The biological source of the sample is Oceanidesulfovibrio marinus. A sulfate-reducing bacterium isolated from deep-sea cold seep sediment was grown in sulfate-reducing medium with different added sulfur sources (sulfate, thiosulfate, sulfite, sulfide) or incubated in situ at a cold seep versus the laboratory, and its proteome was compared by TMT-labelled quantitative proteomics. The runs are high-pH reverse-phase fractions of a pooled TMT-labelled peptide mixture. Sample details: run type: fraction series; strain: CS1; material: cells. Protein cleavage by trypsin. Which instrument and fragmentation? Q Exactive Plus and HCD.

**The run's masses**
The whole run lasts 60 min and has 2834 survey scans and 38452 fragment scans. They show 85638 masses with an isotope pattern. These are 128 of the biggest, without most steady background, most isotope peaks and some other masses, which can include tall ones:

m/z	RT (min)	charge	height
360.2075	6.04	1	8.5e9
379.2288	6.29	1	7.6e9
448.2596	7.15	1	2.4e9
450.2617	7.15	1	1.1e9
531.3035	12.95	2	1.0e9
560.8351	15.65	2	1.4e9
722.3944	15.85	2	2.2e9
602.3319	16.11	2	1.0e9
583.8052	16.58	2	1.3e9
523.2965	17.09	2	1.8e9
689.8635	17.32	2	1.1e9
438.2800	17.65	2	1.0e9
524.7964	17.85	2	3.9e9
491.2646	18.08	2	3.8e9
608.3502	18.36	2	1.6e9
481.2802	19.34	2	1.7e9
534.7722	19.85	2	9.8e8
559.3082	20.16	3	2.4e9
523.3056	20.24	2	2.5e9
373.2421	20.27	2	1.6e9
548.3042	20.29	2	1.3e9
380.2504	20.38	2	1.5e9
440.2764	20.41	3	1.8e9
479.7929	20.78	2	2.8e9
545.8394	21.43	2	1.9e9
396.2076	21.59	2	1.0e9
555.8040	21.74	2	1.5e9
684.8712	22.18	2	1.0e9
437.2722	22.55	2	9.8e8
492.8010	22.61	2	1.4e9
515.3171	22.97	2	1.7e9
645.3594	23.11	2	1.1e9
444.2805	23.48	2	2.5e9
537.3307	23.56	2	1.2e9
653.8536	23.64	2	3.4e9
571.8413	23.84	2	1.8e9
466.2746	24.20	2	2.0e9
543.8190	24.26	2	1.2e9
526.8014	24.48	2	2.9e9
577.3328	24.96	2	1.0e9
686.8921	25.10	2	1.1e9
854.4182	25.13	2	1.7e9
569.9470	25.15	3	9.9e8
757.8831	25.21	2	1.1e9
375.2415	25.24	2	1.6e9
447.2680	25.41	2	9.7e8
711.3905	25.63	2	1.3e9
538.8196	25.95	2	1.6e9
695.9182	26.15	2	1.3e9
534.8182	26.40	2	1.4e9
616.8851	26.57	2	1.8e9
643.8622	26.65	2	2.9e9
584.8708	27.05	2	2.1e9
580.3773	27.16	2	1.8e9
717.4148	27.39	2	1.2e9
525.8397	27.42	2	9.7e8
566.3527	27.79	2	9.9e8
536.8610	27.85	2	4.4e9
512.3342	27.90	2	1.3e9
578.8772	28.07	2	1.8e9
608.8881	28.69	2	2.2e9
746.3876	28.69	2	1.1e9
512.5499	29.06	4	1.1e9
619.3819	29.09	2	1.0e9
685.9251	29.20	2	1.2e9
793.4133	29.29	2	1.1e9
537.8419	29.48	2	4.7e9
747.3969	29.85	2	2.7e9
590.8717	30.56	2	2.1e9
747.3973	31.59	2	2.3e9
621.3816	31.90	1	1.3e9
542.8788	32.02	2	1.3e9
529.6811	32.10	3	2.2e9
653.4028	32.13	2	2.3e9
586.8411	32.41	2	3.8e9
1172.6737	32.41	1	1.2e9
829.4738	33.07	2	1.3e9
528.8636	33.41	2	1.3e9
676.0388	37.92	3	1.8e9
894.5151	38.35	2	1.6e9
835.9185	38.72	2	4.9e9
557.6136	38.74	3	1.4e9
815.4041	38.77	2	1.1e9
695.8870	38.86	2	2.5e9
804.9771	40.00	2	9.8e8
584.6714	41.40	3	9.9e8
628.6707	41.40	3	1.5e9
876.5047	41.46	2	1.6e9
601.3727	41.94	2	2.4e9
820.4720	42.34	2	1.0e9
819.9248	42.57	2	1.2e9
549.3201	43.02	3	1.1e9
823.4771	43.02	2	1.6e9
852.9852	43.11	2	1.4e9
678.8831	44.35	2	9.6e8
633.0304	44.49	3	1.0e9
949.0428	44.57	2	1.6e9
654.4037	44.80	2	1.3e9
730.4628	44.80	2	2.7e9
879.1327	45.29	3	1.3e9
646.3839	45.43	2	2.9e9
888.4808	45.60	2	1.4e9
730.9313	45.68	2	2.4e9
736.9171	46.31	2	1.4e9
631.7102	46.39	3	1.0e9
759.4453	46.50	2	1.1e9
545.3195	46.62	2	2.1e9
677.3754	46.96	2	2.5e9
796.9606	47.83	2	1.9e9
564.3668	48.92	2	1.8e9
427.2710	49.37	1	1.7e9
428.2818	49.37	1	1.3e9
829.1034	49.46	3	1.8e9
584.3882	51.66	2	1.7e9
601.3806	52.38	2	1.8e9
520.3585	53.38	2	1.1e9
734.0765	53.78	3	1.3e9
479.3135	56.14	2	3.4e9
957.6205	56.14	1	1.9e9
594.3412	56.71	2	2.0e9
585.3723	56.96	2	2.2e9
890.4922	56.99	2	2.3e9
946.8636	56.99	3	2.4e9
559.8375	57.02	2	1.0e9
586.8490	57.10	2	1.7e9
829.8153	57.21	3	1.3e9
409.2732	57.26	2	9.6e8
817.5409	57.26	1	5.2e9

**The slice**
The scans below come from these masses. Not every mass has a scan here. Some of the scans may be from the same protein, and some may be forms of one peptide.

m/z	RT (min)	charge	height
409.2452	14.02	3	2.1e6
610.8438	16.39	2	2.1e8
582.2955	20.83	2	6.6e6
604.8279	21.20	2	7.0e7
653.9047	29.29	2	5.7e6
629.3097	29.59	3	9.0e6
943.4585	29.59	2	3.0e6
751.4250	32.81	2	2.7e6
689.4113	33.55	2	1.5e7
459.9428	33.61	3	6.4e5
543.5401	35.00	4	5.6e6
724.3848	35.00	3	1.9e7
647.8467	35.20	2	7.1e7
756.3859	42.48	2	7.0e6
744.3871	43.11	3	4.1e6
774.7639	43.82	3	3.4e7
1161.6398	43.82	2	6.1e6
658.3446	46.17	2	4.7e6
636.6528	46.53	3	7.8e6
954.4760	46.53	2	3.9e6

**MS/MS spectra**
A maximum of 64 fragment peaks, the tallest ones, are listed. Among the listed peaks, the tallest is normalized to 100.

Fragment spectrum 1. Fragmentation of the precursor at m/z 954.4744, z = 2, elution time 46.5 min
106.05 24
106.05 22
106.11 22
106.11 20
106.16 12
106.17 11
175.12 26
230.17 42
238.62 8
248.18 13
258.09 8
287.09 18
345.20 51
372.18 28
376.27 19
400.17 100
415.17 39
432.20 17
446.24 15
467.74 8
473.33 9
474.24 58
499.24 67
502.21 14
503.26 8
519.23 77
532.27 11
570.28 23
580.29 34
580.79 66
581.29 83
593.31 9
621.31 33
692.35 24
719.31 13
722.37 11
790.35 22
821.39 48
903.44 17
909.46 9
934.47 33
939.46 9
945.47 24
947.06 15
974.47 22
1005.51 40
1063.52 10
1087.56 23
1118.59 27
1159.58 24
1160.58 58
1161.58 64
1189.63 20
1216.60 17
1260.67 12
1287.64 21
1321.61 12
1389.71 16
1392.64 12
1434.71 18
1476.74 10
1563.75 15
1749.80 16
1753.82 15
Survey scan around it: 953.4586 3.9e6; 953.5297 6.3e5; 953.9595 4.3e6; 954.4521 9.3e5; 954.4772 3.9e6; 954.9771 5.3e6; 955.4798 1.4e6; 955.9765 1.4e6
Possible peptides: {"(+229.16)-DEFAELALAAESPC(+57.02)R": 0.99}
Annotation:
106.05 24 ?
106.05 22 ?
106.11 22 ?
106.11 20 ?
106.16 12 ?
106.17 11 ?
175.12 26 y(1)
230.17 42 cleaved tag
238.62 8 ?
248.18 13 ?
258.09 8 PC(+57.02) internal
287.09 18 ?
345.20 51 b(1)
372.18 28 ?
376.27 19 ?
400.17 100 ?
415.17 39 y(3)-NH3
432.20 17 y(3)
446.24 15 a(2)
467.74 8 ?
473.33 9 ?
474.24 58 b(2)
499.24 67 ?
502.21 14 y(4)-NH3
503.26 8 ?
519.23 77 y(4)
532.27 11 ?
570.28 23 ?
580.29 34 ?
580.79 66 ?
581.29 83 ?
593.31 9 a(3)
621.31 33 b(3)
692.35 24 b(4)
719.31 13 y(6)
722.37 11 ?
790.35 22 y(7)
821.39 48 b(5)
903.44 17 y(8)
909.46 9 ?
934.47 33 b(6)
939.46 9 ?
945.47 24 precursor-H2O++
947.06 15 ?
974.47 22 y(9)
1005.51 40 b(7)
1063.52 10 ?
1087.56 23 y(10)
1118.59 27 b(8)
1159.58 24 ?
1160.58 58 ?
1161.58 64 ?
1189.63 20 b(9)
1216.60 17 y(11)
1260.67 12 b(10)
1287.64 21 y(12)
1321.61 12 ?
1389.71 16 b(11)
1392.64 12 ?
1434.71 18 y(13)
1476.74 10 b(12)
1563.75 15 y(14)
1749.80 16 ?
1753.82 15 ?

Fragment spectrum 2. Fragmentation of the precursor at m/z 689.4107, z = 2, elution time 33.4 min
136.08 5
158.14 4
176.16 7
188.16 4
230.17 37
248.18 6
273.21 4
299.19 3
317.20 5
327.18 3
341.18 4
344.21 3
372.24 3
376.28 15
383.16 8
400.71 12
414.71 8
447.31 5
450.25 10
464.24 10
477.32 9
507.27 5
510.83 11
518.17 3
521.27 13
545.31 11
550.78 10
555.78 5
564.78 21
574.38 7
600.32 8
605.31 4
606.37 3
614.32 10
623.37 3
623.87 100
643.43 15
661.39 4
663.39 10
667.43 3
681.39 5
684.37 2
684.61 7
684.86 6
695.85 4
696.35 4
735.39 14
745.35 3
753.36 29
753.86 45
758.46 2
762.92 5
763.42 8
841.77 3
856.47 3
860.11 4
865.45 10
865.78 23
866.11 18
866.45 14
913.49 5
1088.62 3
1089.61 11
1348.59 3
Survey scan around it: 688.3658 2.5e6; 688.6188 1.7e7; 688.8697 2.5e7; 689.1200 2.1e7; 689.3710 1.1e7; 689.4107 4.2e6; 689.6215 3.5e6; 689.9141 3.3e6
Possible peptides: {"(+229.16)-NYLDPVAK(+229.16)": 0.90}
Annotation:
136.08 5 immonium Y
158.14 4 ?
176.16 7 ?
188.16 4 ?
230.17 37 cleaved tag
248.18 6 ?
273.21 4 ?
299.19 3 ?
317.20 5 ?
327.18 3 ?
341.18 4 ?
344.21 3 b(1)
372.24 3 ?
376.28 15 y(1)
383.16 8 ?
400.71 12 ?
414.71 8 ?
447.31 5 y(2)
450.25 10 ?
464.24 10 ?
477.32 9 ?
507.27 5 b(2)
510.83 11 ?
518.17 3 ?
521.27 13 ?
545.31 11 ?
550.78 10 ?
555.78 5 ?
564.78 21 ?
574.38 7 ?
600.32 8 ?
605.31 4 ?
606.37 3 ?
614.32 10 ?
623.37 3 ?
623.87 100 ?
643.43 15 y(4)
661.39 4 ?
663.39 10 ?
667.43 3 ?
681.39 5 ?
684.37 2 ?
684.61 7 ?
684.86 6 ?
695.85 4 ?
696.35 4 ?
735.39 14 b(4)
745.35 3 ?
753.36 29 ?
753.86 45 ?
758.46 2 y(5)
762.92 5 ?
763.42 8 ?
841.77 3 ?
856.47 3 ?
860.11 4 ?
865.45 10 ?
865.78 23 ?
866.11 18 ?
866.45 14 ?
913.49 5 b(6)-H2O
1088.62 3 ?
1089.61 11 ?
1348.59 3 ?

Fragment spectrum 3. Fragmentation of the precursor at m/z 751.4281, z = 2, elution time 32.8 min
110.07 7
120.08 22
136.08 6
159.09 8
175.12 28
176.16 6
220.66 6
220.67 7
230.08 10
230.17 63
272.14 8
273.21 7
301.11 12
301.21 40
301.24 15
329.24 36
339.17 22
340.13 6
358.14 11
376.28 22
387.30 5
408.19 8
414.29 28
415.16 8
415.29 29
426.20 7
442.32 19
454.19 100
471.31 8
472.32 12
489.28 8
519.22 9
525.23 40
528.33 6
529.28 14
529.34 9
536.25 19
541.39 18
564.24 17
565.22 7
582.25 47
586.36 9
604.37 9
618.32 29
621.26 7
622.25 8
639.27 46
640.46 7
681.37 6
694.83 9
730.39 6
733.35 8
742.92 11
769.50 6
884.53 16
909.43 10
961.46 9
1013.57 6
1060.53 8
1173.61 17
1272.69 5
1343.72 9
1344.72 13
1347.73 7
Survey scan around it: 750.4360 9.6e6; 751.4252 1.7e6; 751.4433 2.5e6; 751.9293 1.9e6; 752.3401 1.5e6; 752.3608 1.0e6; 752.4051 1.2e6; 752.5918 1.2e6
Possible peptides: {"(+229.16)-VLVVEDETVNR": 0.99}
Annotation:
110.07 7 ?
120.08 22 ?
136.08 6 ?
159.09 8 ?
175.12 28 y(1)
176.16 6 ?
220.66 6 ?
220.67 7 ?
230.08 10 ?
230.17 63 cleaved tag
272.14 8 y(2)-NH3
273.21 7 ?
301.11 12 ?
301.21 40 ?
301.24 15 a(1)
329.24 36 b(1)
339.17 22 ?
340.13 6 ?
358.14 11 ?
376.28 22 ?
387.30 5 ?
408.19 8 ?
414.29 28 ?
415.16 8 ?
415.29 29 ?
426.20 7 ?
442.32 19 b(2)
454.19 100 ?
471.31 8 ?
472.32 12 ?
489.28 8 y(4)
519.22 9 ?
525.23 40 ?
528.33 6 ?
529.28 14 ?
529.34 9 ?
536.25 19 ?
541.39 18 b(3)
564.24 17 ?
565.22 7 ?
582.25 47 ?
586.36 9 ?
604.37 9 ?
618.32 29 y(5)
621.26 7 ?
622.25 8 ?
639.27 46 ?
640.46 7 b(4)
681.37 6 ?
694.83 9 ?
730.39 6 ?
733.35 8 y(6)
742.92 11 precursor-NH3++
769.50 6 b(5)
884.53 16 b(6)
909.43 10 ?
961.46 9 y(8)
1013.57 6 b(7)
1060.53 8 y(9)
1173.61 17 y(10)
1272.69 5 ?
1343.72 9 ?
1344.72 13 ?
1347.73 7 ?

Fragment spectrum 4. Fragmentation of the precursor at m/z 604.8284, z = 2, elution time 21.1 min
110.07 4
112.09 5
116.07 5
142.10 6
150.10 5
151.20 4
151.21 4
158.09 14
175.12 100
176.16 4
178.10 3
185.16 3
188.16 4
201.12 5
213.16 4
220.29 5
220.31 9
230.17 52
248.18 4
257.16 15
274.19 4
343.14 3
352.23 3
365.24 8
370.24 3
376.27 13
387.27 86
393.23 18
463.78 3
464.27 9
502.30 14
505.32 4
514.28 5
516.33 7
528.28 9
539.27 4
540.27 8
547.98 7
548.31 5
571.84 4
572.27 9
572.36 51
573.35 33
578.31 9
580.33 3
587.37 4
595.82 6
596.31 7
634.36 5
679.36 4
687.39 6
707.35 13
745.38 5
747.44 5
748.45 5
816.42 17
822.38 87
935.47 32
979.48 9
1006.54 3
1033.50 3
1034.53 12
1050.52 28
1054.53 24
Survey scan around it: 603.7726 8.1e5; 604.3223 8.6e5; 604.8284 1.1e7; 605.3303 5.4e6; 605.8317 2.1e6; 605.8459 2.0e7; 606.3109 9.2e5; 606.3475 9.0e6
Possible peptides: {"(+229.16)-YANEDLVR": 0.99}
Annotation:
110.07 4 ?
112.09 5 immonium R-NH3
116.07 5 ?
142.10 6 ?
150.10 5 ?
151.20 4 ?
151.21 4 ?
158.09 14 y(1)-NH3
175.12 100 y(1)
176.16 4 ?
178.10 3 ?
185.16 3 LV-CO internal
188.16 4 ?
201.12 5 ?
213.16 4 LV internal
220.29 5 ?
220.31 9 ?
230.17 52 cleaved tag
248.18 4 ?
257.16 15 y(2)-NH3
274.19 4 y(2)
343.14 3 ?
352.23 3 ?
365.24 8 a(1)
370.24 3 y(3)-NH3
376.27 13 ?
387.27 86 y(3)
393.23 18 b(1)
463.78 3 ?
464.27 9 b(2)
502.30 14 y(4)
505.32 4 ?
514.28 5 ?
516.33 7 ?
528.28 9 ?
539.27 4 ?
540.27 8 ?
547.98 7 ?
548.31 5 ?
571.84 4 ?
572.27 9 ?
572.36 51 ?
573.35 33 ?
578.31 9 b(3)
580.33 3 ?
587.37 4 ?
595.82 6 precursor-H2O++
596.31 7 precursor-NH3++
634.36 5 ?
679.36 4 a(4)
687.39 6 ?
707.35 13 b(4)
745.38 5 y(6)
747.44 5 ?
748.45 5 ?
816.42 17 y(7)
822.38 87 b(5)
935.47 32 b(6)
979.48 9 ?
1006.54 3 a(7)
1033.50 3 ?
1034.53 12 b(7)
1050.52 28 ?
1054.53 24 ?

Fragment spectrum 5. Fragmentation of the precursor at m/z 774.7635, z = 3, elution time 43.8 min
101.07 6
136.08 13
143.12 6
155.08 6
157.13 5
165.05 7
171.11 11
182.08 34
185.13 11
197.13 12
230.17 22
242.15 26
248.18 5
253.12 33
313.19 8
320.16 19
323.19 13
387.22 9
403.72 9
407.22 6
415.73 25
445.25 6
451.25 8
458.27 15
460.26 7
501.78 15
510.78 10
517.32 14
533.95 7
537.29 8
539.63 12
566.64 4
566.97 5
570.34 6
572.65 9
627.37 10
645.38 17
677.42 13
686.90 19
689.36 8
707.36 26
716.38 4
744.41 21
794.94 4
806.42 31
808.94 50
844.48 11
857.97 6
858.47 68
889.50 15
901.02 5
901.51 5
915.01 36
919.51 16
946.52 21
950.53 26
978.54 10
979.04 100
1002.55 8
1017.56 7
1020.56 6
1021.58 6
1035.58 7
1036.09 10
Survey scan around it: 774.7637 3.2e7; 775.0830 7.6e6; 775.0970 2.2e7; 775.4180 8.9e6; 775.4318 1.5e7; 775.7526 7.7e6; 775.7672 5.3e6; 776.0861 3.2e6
Possible peptides: {"(+229.16)-SSLQQGANK(+229.16)DEVLAGLAY": 0.99}
Annotation:
101.07 6 immonium Q
136.08 13 immonium Y
143.12 6 GL-CO internal
155.08 6 ?
157.13 5 LA-CO internal
165.05 7 ?
171.11 11 GL internal
182.08 34 y(1)
185.13 11 LA internal
197.13 12 ?
230.17 22 cleaved tag
242.15 26 LQ internal
248.18 5 ?
253.12 33 y(2)
313.19 8 AGLA internal
320.16 19 ?
323.19 13 ?
387.22 9 ?
403.72 9 ?
407.22 6 ?
415.73 25 ?
445.25 6 ?
451.25 8 ?
458.27 15 ?
460.26 7 ?
501.78 15 ?
510.78 10 ?
517.32 14 b(3)
533.95 7 ?
537.29 8 ?
539.63 12 ?
566.64 4 ?
566.97 5 ?
570.34 6 ?
572.65 9 ?
627.37 10 b(4)-H2O
645.38 17 b(4)
677.42 13 ?
686.90 19 b(9)++
689.36 8 ?
707.36 26 ?
716.38 4 NK(+229.16)DE internal
744.41 21 b(10)++
794.94 4 ?
806.42 31 ?
808.94 50 b(11)++
844.48 11 ?
857.97 6 ?
858.47 68 b(12)++
889.50 15 ?
901.02 5 ?
901.51 5 ?
915.01 36 b(13)++
919.51 16 ?
946.52 21 ?
950.53 26 b(14)++
978.54 10 ?
979.04 100 b(15)++
1002.55 8 ?
1017.56 7 ?
1020.56 6 ?
1021.58 6 ?
1035.58 7 b(16)++
1036.09 10 b(16)++ isotope

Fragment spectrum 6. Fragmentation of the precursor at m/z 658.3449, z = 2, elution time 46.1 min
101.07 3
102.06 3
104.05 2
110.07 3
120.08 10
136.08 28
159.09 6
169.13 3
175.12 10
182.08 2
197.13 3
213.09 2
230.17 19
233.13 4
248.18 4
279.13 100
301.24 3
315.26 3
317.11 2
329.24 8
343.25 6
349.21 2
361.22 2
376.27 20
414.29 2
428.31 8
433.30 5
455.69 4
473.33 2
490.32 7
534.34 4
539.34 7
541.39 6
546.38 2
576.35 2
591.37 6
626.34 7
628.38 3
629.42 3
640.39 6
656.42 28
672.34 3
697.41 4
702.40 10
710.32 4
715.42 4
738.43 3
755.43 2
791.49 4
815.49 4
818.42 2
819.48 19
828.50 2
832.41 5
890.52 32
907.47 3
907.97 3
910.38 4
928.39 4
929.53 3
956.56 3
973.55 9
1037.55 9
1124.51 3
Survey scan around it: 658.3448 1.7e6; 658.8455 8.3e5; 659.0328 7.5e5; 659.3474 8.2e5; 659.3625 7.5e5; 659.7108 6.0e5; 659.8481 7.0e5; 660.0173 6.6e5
Possible peptides: {"(+229.16)-VVLDYAM(+15.99)PY": 0.99}
Annotation:
101.07 3 ?
102.06 3 ?
104.05 2 immonium M
110.07 3 ?
120.08 10 ?
136.08 28 immonium Y
159.09 6 ?
169.13 3 ?
175.12 10 ?
182.08 2 y(1)
197.13 3 ?
213.09 2 ?
230.17 19 cleaved tag
233.13 4 ?
248.18 4 ?
279.13 100 y(2)
301.24 3 a(1)
315.26 3 ?
317.11 2 ?
329.24 8 b(1)
343.25 6 ?
349.21 2 ?
361.22 2 ?
376.27 20 ?
414.29 2 ?
428.31 8 b(2)
433.30 5 ?
455.69 4 ?
473.33 2 ?
490.32 7 ?
534.34 4 ?
539.34 7 ?
541.39 6 b(3)
546.38 2 ?
576.35 2 ?
591.37 6 ?
626.34 7 precursor-CH4SO++
628.38 3 ?
629.42 3 ?
640.39 6 ?
656.42 28 b(4)
672.34 3 ?
697.41 4 ?
702.40 10 ?
710.32 4 ?
715.42 4 ?
738.43 3 ?
755.43 2 ?
791.49 4 a(5)
815.49 4 ?
818.42 2 ?
819.48 19 b(5)
828.50 2 ?
832.41 5 ?
890.52 32 b(6)
907.47 3 ?
907.97 3 ?
910.38 4 ?
928.39 4 ?
929.53 3 ?
956.56 3 ?
973.55 9 b(7)-CH4SO
1037.55 9 b(7)
1124.51 3 ?

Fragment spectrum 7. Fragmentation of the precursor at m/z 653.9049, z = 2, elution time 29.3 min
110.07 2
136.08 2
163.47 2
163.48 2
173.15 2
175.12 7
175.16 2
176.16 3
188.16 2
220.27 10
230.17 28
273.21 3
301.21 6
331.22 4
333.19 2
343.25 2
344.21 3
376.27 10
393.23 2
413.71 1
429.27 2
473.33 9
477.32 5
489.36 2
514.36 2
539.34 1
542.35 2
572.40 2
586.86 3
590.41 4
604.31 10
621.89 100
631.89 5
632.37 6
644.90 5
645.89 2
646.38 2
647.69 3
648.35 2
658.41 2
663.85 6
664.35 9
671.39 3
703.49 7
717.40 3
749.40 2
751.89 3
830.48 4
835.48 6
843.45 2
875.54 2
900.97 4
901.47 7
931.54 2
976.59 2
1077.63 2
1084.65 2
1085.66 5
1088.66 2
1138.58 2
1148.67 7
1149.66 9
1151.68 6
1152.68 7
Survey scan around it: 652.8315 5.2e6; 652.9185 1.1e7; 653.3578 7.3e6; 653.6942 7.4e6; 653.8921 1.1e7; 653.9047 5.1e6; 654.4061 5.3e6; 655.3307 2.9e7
Possible peptides: {"(+229.16)-TTGDILTK(+229.16)": 0.99}
Annotation:
110.07 2 ?
136.08 2 ?
163.47 2 ?
163.48 2 ?
173.15 2 ?
175.12 7 ?
175.16 2 ?
176.16 3 ?
188.16 2 ?
220.27 10 ?
230.17 28 cleaved tag
273.21 3 ?
301.21 6 ?
331.22 4 b(1)
333.19 2 ?
343.25 2 ?
344.21 3 ?
376.27 10 y(1)
393.23 2 ?
413.71 1 ?
429.27 2 y(6)-H2O++
473.33 9 ?
477.32 5 y(2)
489.36 2 ?
514.36 2 ?
539.34 1 ?
542.35 2 ?
572.40 2 y(3)-H2O
586.86 3 ?
590.41 4 y(3)
604.31 10 b(4)
621.89 100 ?
631.89 5 ?
632.37 6 ?
644.90 5 precursor-H2O++
645.89 2 ?
646.38 2 ?
647.69 3 ?
648.35 2 ?
658.41 2 ?
663.85 6 ?
664.35 9 ?
671.39 3 ?
703.49 7 y(4)
717.40 3 b(5)
749.40 2 ?
751.89 3 ?
830.48 4 b(6)
835.48 6 ?
843.45 2 ?
875.54 2 y(6)
900.97 4 ?
901.47 7 ?
931.54 2 b(7)
976.59 2 y(7)
1077.63 2 ?
1084.65 2 ?
1085.66 5 ?
1088.66 2 ?
1138.58 2 ?
1148.67 7 ?
1149.66 9 ?
1151.68 6 ?
1152.68 7 ?

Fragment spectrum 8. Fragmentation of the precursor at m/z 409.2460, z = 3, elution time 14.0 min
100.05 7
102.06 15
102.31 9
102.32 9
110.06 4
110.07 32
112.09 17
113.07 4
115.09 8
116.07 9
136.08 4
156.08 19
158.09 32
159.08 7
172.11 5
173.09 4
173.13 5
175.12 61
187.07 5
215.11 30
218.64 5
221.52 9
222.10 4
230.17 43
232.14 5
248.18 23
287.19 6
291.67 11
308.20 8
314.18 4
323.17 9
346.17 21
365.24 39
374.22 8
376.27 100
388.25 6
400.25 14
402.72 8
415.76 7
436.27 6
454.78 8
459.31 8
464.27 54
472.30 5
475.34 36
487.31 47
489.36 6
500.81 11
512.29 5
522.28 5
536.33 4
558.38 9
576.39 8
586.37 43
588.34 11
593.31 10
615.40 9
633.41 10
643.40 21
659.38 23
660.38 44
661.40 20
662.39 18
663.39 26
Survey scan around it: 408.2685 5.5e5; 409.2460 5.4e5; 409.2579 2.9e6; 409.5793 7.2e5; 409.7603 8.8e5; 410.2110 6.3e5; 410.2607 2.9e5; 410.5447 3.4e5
Possible peptides: {"(+229.16)-AYEGTVK(+229.16)": 0.95}
Annotation:
100.05 7 ?
102.06 15 immonium E
102.31 9 ?
102.32 9 ?
110.06 4 ?
110.07 32 ?
112.09 17 ?
113.07 4 ?
115.09 8 ?
116.07 9 ?
136.08 4 immonium Y
156.08 19 ?
158.09 32 ?
159.08 7 ?
172.11 5 ?
173.09 4 ?
173.13 5 ?
175.12 61 ?
187.07 5 ?
215.11 30 ?
218.64 5 ?
221.52 9 ?
222.10 4 ?
230.17 43 cleaved tag
232.14 5 ?
248.18 23 ?
287.19 6 ?
291.67 11 ?
308.20 8 y(4)-H2O++
314.18 4 ?
323.17 9 ?
346.17 21 ?
365.24 39 ?
374.22 8 ?
376.27 100 y(1)
388.25 6 ?
400.25 14 ?
402.72 8 ?
415.76 7 ?
436.27 6 a(2)
454.78 8 ?
459.31 8 ?
464.27 54 b(2)
472.30 5 ?
475.34 36 y(2)
487.31 47 ?
489.36 6 ?
500.81 11 ?
512.29 5 ?
522.28 5 ?
536.33 4 ?
558.38 9 y(3)-H2O
576.39 8 y(3)
586.37 43 ?
588.34 11 ?
593.31 10 b(3)
615.40 9 y(4)-H2O
633.41 10 y(4)
643.40 21 ?
659.38 23 ?
660.38 44 ?
661.40 20 ?
662.39 18 ?
663.39 26 ?

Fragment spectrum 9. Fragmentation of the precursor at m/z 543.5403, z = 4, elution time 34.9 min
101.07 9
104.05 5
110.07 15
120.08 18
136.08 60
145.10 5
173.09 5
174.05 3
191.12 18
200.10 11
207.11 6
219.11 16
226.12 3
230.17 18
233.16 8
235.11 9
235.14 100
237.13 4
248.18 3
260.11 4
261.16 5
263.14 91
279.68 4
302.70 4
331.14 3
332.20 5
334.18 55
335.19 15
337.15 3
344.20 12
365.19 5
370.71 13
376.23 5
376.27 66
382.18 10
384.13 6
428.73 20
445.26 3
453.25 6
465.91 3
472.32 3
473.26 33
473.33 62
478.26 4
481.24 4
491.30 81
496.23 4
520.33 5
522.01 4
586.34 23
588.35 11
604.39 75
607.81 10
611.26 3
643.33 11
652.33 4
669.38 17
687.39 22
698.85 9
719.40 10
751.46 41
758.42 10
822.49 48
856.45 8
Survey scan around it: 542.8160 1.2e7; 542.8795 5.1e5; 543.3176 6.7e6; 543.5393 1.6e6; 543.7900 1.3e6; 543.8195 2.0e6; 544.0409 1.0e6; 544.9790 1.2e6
Possible peptides: {"(+229.16)-NEITAQAMGAVHMDPK(+229.16)": 0.99}
Annotation:
101.07 9 immonium Q
104.05 5 immonium M
110.07 15 immonium H
120.08 18 ?
136.08 60 ?
145.10 5 ?
173.09 5 ?
174.05 3 ?
191.12 18 ?
200.10 11 ?
207.11 6 ?
219.11 16 ?
226.12 3 ?
230.17 18 cleaved tag
233.16 8 ?
235.11 9 ?
235.14 100 ?
237.13 4 ?
248.18 3 ?
260.11 4 AMG internal
261.16 5 ?
263.14 91 ?
279.68 4 ?
302.70 4 ?
331.14 3 QAM internal
332.20 5 ?
334.18 55 ?
335.19 15 ?
337.15 3 ?
344.20 12 ?
365.19 5 GAVH internal
370.71 13 ?
376.23 5 ?
376.27 66 y(1)
382.18 10 ?
384.13 6 HMD internal
428.73 20 y(5)++
445.26 3 a(2)
453.25 6 ?
465.91 3 ?
472.32 3 ?
473.26 33 b(2)
473.33 62 y(2)
478.26 4 y(6)++
481.24 4 ?
491.30 81 ?
496.23 4 ?
520.33 5 ?
522.01 4 ?
586.34 23 b(3)
588.35 11 y(3)
604.39 75 ?
607.81 10 y(9)++
611.26 3 ?
643.33 11 y(10)++
652.33 4 ?
669.38 17 b(4)-H2O
687.39 22 b(4)
698.85 9 y(11)-NH3++
719.40 10 y(4)
751.46 41 ?
758.42 10 b(5)
822.49 48 ?
856.45 8 y(5)

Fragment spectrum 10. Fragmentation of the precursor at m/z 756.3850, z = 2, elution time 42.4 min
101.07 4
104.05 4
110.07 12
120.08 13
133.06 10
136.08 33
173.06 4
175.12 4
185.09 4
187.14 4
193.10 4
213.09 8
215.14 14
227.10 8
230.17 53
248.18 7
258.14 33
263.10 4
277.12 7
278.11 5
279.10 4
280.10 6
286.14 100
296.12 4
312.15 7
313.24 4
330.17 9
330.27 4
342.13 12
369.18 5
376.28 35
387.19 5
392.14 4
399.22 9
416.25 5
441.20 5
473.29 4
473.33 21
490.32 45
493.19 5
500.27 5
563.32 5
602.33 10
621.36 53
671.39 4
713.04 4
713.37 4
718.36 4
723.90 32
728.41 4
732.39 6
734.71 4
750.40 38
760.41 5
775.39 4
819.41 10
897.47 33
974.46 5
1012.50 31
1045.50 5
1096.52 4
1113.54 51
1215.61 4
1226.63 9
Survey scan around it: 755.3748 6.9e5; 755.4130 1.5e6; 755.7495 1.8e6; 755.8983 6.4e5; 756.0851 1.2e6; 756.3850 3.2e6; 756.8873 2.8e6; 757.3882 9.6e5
Possible peptides: {"DGIITDFEMNK(+229.16)": 0.99}
Annotation:
101.07 4 ?
104.05 4 immonium M
110.07 12 ?
120.08 13 immonium F
133.06 10 ?
136.08 33 ?
173.06 4 b(2)
175.12 4 ?
185.09 4 ?
187.14 4 IT-CO internal
193.10 4 ?
213.09 8 ?
215.14 14 IT internal
227.10 8 ?
230.17 53 cleaved tag
248.18 7 ?
258.14 33 a(3)
263.10 4 DF internal
277.12 7 FE internal
278.11 5 ?
279.10 4 ?
280.10 6 ?
286.14 100 b(3)
296.12 4 ?
312.15 7 ITD-H2O internal
313.24 4 ?
330.17 9 ITD internal
330.27 4 ?
342.13 12 ?
369.18 5 ?
376.28 35 y(1)
387.19 5 ?
392.14 4 DFE internal
399.22 9 b(4)
416.25 5 ?
441.20 5 ?
473.29 4 y(2)-NH3
473.33 21 ?
490.32 45 y(2)
493.19 5 TDFE internal
500.27 5 b(5)
563.32 5 ?
602.33 10 ?
621.36 53 y(3)
671.39 4 ?
713.04 4 ?
713.37 4 ?
718.36 4 ?
723.90 32 ?
728.41 4 ?
732.39 6 y(4)-H2O
734.71 4 ?
750.40 38 y(4)
760.41 5 ?
775.39 4 ?
819.41 10 ?
897.47 33 y(5)
974.46 5 ?
1012.50 31 y(6)
1045.50 5 ?
1096.52 4 y(7)-NH3
1113.54 51 y(7)
1215.61 4 ?
1226.63 9 y(8)

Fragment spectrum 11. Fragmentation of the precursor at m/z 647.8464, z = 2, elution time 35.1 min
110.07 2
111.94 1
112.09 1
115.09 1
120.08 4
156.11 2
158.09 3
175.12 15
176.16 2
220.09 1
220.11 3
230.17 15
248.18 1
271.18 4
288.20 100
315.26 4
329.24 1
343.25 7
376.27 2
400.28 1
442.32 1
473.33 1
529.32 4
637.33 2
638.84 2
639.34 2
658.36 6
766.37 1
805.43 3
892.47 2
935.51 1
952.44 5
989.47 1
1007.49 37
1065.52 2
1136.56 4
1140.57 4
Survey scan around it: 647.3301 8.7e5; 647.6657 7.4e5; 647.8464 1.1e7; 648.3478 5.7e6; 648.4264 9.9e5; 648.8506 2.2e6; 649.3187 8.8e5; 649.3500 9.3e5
Possible peptides: {"(+229.16)-IGEEFSDLR": 0.99}
Annotation:
110.07 2 ?
111.94 1 ?
112.09 1 immonium R-NH3
115.09 1 ?
120.08 4 immonium F
156.11 2 ?
158.09 3 y(1)-NH3
175.12 15 y(1)
176.16 2 ?
220.09 1 ?
220.11 3 ?
230.17 15 cleaved tag
248.18 1 ?
271.18 4 y(2)-NH3
288.20 100 y(2)
315.26 4 a(1)
329.24 1 ?
343.25 7 b(1)
376.27 2 ?
400.28 1 b(2)
442.32 1 ?
473.33 1 ?
529.32 4 b(3)
637.33 2 y(5)
638.84 2 precursor-H2O++
639.34 2 precursor-H2O++ isotope
658.36 6 b(4)
766.37 1 y(6)
805.43 3 b(5)
892.47 2 b(6)
935.51 1 ?
952.44 5 y(8)
989.47 1 b(7)-H2O
1007.49 37 b(7)
1065.52 2 ?
1136.56 4 ?
1140.57 4 ?

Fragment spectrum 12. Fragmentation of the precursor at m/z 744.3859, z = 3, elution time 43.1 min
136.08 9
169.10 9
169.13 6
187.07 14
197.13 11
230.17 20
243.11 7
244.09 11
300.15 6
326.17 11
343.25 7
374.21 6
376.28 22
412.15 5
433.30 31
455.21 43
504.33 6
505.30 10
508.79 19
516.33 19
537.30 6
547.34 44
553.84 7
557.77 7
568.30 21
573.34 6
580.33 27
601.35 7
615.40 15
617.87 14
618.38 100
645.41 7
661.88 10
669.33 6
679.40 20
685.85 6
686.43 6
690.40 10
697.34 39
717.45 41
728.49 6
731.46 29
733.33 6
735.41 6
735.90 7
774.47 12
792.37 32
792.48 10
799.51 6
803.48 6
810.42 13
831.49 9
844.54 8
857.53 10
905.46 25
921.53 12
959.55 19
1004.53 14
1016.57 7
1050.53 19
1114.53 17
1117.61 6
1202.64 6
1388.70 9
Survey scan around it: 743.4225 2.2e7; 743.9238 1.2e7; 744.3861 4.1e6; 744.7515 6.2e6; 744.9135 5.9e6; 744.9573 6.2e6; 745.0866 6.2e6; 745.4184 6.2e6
Possible peptides: {"(+229.16)-SMTDAGIVLPAVNPM(+15.99)DAQR": 0.90}
Annotation:
136.08 9 ?
169.10 9 ?
169.13 6 ?
187.07 14 ?
197.13 11 ?
230.17 20 cleaved tag
243.11 7 ?
244.09 11 ?
300.15 6 ?
326.17 11 ?
343.25 7 ?
374.21 6 y(3)
376.28 22 ?
412.15 5 ?
433.30 31 ?
455.21 43 ?
504.33 6 ?
505.30 10 ?
508.79 19 ?
516.33 19 ?
537.30 6 ?
547.34 44 ?
553.84 7 ?
557.77 7 y(10)++
568.30 21 ?
573.34 6 ?
580.33 27 ?
601.35 7 ?
615.40 15 ?
617.87 14 ?
618.38 100 ?
645.41 7 ?
661.88 10 ?
669.33 6 y(6)-CH4SO
679.40 20 ?
685.85 6 ?
686.43 6 ?
690.40 10 ?
697.34 39 ?
717.45 41 ?
728.49 6 ?
731.46 29 ?
733.33 6 y(6)
735.41 6 ?
735.90 7 ?
774.47 12 ?
792.37 32 b(6)
792.48 10 ?
799.51 6 ?
803.48 6 ?
810.42 13 ?
831.49 9 ?
844.54 8 ?
857.53 10 ?
905.46 25 b(7)
921.53 12 ?
959.55 19 ?
1004.53 14 b(8)
1016.57 7 ?
1050.53 19 y(10)-CH4SO
1114.53 17 y(10)
1117.61 6 b(9)
1202.64 6 ?
1388.70 9 ?
Likely interfering peptide: (+229.16)-GAFIVGGQGGEGELLANGK(+229.16) (3+, m/z 744.75): y(1) 376.28, y(2) 433.30, b(3) 505.30, y(3) 547.34, b(4) 618.38, b(5) 717.45, y(5) 731.46, b(6) 774.47, b(7) 831.49, y(6) 844.54, b(8) 959.55, b(9) 1016.57, b(11) 1202.64, b(13) 1388.70

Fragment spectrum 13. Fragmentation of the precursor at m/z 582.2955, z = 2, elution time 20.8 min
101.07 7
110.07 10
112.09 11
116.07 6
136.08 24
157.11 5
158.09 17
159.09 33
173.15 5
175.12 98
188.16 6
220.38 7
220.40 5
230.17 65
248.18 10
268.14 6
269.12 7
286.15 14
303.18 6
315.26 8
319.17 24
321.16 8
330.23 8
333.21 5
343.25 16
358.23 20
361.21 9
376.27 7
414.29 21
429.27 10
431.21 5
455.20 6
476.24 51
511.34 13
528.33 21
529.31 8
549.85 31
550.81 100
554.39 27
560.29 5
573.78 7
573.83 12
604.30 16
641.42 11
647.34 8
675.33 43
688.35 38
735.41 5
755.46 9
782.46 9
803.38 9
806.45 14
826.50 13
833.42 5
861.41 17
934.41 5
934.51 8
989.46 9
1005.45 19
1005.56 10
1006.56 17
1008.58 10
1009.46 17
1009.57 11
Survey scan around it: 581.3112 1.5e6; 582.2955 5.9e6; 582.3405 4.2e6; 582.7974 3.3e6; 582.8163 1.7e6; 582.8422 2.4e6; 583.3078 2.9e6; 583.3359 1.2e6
Possible peptides: {"(+229.16)-MDQAWQR": 0.99}
Annotation:
101.07 7 immonium Q
110.07 10 ?
112.09 11 immonium R-NH3
116.07 6 ?
136.08 24 ?
157.11 5 y(1)-H2O
158.09 17 y(1)-NH3
159.09 33 immonium W
173.15 5 ?
175.12 98 y(1)
188.16 6 ?
220.38 7 ?
220.40 5 ?
230.17 65 cleaved tag
248.18 10 ?
268.14 6 ?
269.12 7 ?
286.15 14 y(2)-NH3
303.18 6 y(2)
315.26 8 ?
319.17 24 ?
321.16 8 ?
330.23 8 ?
333.21 5 a(1)
343.25 16 ?
358.23 20 ?
361.21 9 b(1)
376.27 7 ?
414.29 21 ?
429.27 10 ?
431.21 5 ?
455.20 6 ?
476.24 51 b(2)
511.34 13 ?
528.33 21 ?
529.31 8 ?
549.85 31 ?
550.81 100 ?
554.39 27 ?
560.29 5 y(4)
573.78 7 precursor-NH3++
573.83 12 ?
604.30 16 b(3)
641.42 11 ?
647.34 8 a(4)
675.33 43 b(4)
688.35 38 y(5)
735.41 5 ?
755.46 9 ?
782.46 9 ?
803.38 9 y(6)
806.45 14 ?
826.50 13 ?
833.42 5 a(5)
861.41 17 b(5)
934.41 5 ?
934.51 8 ?
989.46 9 b(6)
1005.45 19 ?
1005.56 10 ?
1006.56 17 ?
1008.58 10 ?
1009.46 17 ?
1009.57 11 ?

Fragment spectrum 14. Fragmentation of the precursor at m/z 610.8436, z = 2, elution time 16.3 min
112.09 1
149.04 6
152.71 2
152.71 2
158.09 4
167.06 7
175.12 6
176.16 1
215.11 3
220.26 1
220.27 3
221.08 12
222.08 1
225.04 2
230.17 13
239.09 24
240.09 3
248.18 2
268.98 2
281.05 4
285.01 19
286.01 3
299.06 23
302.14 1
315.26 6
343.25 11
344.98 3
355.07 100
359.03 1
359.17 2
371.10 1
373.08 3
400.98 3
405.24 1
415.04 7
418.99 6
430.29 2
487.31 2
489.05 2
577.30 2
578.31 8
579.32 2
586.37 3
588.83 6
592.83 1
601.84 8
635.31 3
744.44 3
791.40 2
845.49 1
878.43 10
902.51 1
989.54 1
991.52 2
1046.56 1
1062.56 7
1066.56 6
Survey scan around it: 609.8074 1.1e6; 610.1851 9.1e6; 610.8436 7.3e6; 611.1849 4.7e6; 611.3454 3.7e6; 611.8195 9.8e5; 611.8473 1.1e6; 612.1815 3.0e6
Possible peptides: {"(+229.16)-ISGVGTTGSGR": 0.99}
Annotation:
112.09 1 immonium R-NH3
149.04 6 ?
152.71 2 ?
152.71 2 ?
158.09 4 y(1)-NH3
167.06 7 ?
175.12 6 y(1)
176.16 1 ?
215.11 3 y(2)-NH3
220.26 1 ?
220.27 3 ?
221.08 12 ?
222.08 1 ?
225.04 2 ?
230.17 13 cleaved tag
239.09 24 ?
240.09 3 ?
248.18 2 ?
268.98 2 ?
281.05 4 ?
285.01 19 ?
286.01 3 ?
299.06 23 ?
302.14 1 y(3)-NH3
315.26 6 a(1)
343.25 11 b(1)
344.98 3 ?
355.07 100 ?
359.03 1 ?
359.17 2 y(4)-NH3
371.10 1 ?
373.08 3 ?
400.98 3 ?
405.24 1 ?
415.04 7 ?
418.99 6 ?
430.29 2 b(2)
487.31 2 b(3)
489.05 2 ?
577.30 2 ?
578.31 8 ?
579.32 2 ?
586.37 3 b(4)
588.83 6 ?
592.83 1 ?
601.84 8 precursor-H2O++
635.31 3 y(7)
744.44 3 b(6)
791.40 2 y(9)
845.49 1 b(7)
878.43 10 y(10)
902.51 1 b(8)
989.54 1 b(9)
991.52 2 ?
1046.56 1 b(10)
1062.56 7 ?
1066.56 6 ?

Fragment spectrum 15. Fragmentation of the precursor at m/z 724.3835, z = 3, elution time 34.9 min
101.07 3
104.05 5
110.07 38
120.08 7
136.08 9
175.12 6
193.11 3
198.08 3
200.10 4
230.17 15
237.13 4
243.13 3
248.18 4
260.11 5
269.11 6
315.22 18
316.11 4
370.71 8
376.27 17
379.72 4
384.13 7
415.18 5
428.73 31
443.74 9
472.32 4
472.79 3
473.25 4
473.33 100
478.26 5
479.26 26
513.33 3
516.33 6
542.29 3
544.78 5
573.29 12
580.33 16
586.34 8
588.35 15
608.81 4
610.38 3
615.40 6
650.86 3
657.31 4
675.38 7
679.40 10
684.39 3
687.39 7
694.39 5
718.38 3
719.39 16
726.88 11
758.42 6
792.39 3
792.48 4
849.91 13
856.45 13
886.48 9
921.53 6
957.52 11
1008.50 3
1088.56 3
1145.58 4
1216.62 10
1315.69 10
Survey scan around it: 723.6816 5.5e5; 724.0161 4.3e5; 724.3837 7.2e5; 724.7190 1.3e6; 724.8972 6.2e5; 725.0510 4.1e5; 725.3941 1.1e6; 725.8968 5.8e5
The same neutral mass as scan 9, in a different charge state and at about the same time. The peaks in common include scan 9's b(5), y(1), y(2), y(3), y(4), y(5), y(5)++ and y(6)++.
Possible peptides: {"(+229.16)-NEITAQAMGAVHMDPK(+229.16)": 0.99}
Annotation:
101.07 3 immonium Q
104.05 5 immonium M
110.07 38 immonium H
120.08 7 ?
136.08 9 ?
175.12 6 ?
193.11 3 ?
198.08 3 ?
200.10 4 AQ internal
230.17 15 cleaved tag
237.13 4 VH internal
243.13 3 EI internal
248.18 4 ?
260.11 5 AMG internal
269.11 6 HM internal
315.22 18 ?
316.11 4 ?
370.71 8 ?
376.27 17 y(1)
379.72 4 ?
384.13 7 HMD internal
415.18 5 ?
428.73 31 y(5)++
443.74 9 ?
472.32 4 ?
472.79 3 ?
473.25 4 b(2)
473.33 100 y(2)
478.26 5 y(6)++
479.26 26 ?
513.33 3 ?
516.33 6 ?
542.29 3 y(8)++
544.78 5 ?
573.29 12 ?
580.33 16 ?
586.34 8 b(3)
588.35 15 y(3)
608.81 4 ?
610.38 3 ?
615.40 6 ?
650.86 3 ?
657.31 4 ?
675.38 7 ?
679.40 10 ?
684.39 3 ?
687.39 7 b(4)
694.39 5 ?
718.38 3 precursor-H2O+++
719.39 16 y(4)
726.88 11 b(12)++
758.42 6 b(5)
792.39 3 b(13)++
792.48 4 ?
849.91 13 b(14)++
856.45 13 y(5)
886.48 9 b(6)
921.53 6 ?
957.52 11 b(7)
1008.50 3 ?
1088.56 3 b(8)
1145.58 4 b(9)
1216.62 10 b(10)
1315.69 10 b(11)

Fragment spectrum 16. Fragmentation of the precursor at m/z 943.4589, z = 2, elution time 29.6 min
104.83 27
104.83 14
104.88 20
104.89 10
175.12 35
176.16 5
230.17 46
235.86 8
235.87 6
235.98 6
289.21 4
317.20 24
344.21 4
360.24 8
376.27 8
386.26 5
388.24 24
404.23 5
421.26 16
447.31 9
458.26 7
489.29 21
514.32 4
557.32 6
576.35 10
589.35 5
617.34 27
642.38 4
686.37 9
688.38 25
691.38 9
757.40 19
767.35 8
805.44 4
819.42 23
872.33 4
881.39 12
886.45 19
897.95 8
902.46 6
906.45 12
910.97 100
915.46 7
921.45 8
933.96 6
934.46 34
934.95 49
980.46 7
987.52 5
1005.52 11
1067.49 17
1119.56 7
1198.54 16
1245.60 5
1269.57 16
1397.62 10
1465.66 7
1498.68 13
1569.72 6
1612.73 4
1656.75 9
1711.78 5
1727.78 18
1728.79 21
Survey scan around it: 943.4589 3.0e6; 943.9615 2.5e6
Possible peptides: {"(+229.16)-SATQAMSVNGC(+57.02)EFVR": 0.99}
Annotation:
104.83 27 ?
104.83 14 ?
104.88 20 ?
104.89 10 ?
175.12 35 y(1)
176.16 5 ?
230.17 46 cleaved tag
235.86 8 ?
235.87 6 ?
235.98 6 ?
289.21 4 a(1)
317.20 24 b(1)
344.21 4 ?
360.24 8 a(2)
376.27 8 ?
386.26 5 ?
388.24 24 b(2)
404.23 5 y(3)-NH3
421.26 16 y(3)
447.31 9 ?
458.26 7 ?
489.29 21 b(3)
514.32 4 ?
557.32 6 ?
576.35 10 ?
589.35 5 a(4)
617.34 27 b(4)
642.38 4 ?
686.37 9 ?
688.38 25 b(5)
691.38 9 ?
757.40 19 ?
767.35 8 y(6)
805.44 4 ?
819.42 23 b(6)
872.33 4 ?
881.39 12 y(7)
886.45 19 ?
897.95 8 ?
902.46 6 ?
906.45 12 b(7)
910.97 100 ?
915.46 7 ?
921.45 8 ?
933.96 6 ?
934.46 34 precursor-H2O++
934.95 49 precursor-NH3++
980.46 7 y(8)
987.52 5 b(8)-H2O
1005.52 11 b(8)
1067.49 17 y(9)
1119.56 7 b(9)
1198.54 16 y(10)
1245.60 5 ?
1269.57 16 y(11)
1397.62 10 y(12)
1465.66 7 b(12)
1498.68 13 y(13)
1569.72 6 y(14)
1612.73 4 b(13)
1656.75 9 ?
1711.78 5 b(14)
1727.78 18 ?
1728.79 21 ?

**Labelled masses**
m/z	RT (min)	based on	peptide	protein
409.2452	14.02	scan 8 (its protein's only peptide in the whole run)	(+229.16)-AYEGTVK(+229.16)	Cold-shock protein (A0A6P1ZIP8) (rests on one peptide)
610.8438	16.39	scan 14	(+229.16)-ISGVGTTGSGR	CoA protein activase (A0A6P1ZAP5)
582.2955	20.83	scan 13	(+229.16)-MDQAWQR	CoA protein activase (A0A6P1ZAP5)
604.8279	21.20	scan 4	(+229.16)-YANEDLVR	CoA protein activase (A0A6P1ZAP5)
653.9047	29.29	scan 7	(+229.16)-TTGDILTK(+229.16)	CoA protein activase (A0A6P1ZAP5)
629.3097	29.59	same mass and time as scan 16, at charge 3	(+229.16)-SATQAMSVNGC(+57.02)EFVR	Rap1a immunity protein domain-containing protein (A0ABX6NEF2)
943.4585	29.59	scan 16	(+229.16)-SATQAMSVNGC(+57.02)EFVR	Rap1a immunity protein domain-containing protein (A0ABX6NEF2)
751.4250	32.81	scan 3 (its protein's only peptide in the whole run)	(+229.16)-VLVVEDETVNR	Sensory/regulatory protein RpfC (A0A6P1ZLR0) (rests on one peptide)
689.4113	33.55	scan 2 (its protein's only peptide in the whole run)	(+229.16)-NYLDPVAK(+229.16)	endopeptidase La (A0A6P1ZN64) (rests on one peptide)
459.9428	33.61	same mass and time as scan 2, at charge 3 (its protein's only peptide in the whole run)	(+229.16)-NYLDPVAK(+229.16)	endopeptidase La (A0A6P1ZN64) (rests on one peptide)
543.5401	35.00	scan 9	(+229.16)-NEITAQAMGAVHMDPK(+229.16)	CoA protein activase (A0A6P1ZAP5)
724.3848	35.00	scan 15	(+229.16)-NEITAQAMGAVHMDPK(+229.16)	CoA protein activase (A0A6P1ZAP5)
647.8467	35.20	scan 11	(+229.16)-IGEEFSDLR	CoA protein activase (A0A6P1ZAP5)
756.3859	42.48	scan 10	DGIITDFEMNK(+229.16)	CoA protein activase (A0A6P1ZAP5)
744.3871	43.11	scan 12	(+229.16)-SMTDAGIVLPAVNPM(+15.99)DAQR	Rap1a immunity protein domain-containing protein (A0ABX6NEF2)
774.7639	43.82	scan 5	(+229.16)-SSLQQGANK(+229.16)DEVLAGLAY	CoA protein activase (A0A6P1ZAP5)
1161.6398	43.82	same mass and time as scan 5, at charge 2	(+229.16)-SSLQQGANK(+229.16)DEVLAGLAY	CoA protein activase (A0A6P1ZAP5)
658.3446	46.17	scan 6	(+229.16)-VVLDYAM(+15.99)PY	CoA protein activase (A0A6P1ZAP5)
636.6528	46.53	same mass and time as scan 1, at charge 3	(+229.16)-DEFAELALAAESPC(+57.02)R	CoA protein activase (A0A6P1ZAP5)
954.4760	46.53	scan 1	(+229.16)-DEFAELALAAESPC(+57.02)R	CoA protein activase (A0A6P1ZAP5)

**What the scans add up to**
- Scans 1, 4, 5, 6, 7, 9, 10, 11, 13, 14 and 15: 10 peptides of CoA protein activase (DQK91_20115, A0A6P1ZAP5). These scans cover residues 384-394, 408-423, 442-452, 475-489, 504-521, 1092-1099, 1224-1232, 1255-1262, 1335-1343 and 1420-1426 of its 1433 residues.
- Scans 12 and 16: 2 peptides of Rap1a immunity protein domain-containing protein (E8L03_08585, A0ABX6NEF2). These scans cover residues 50-64 and 128-146 of its 181 residues.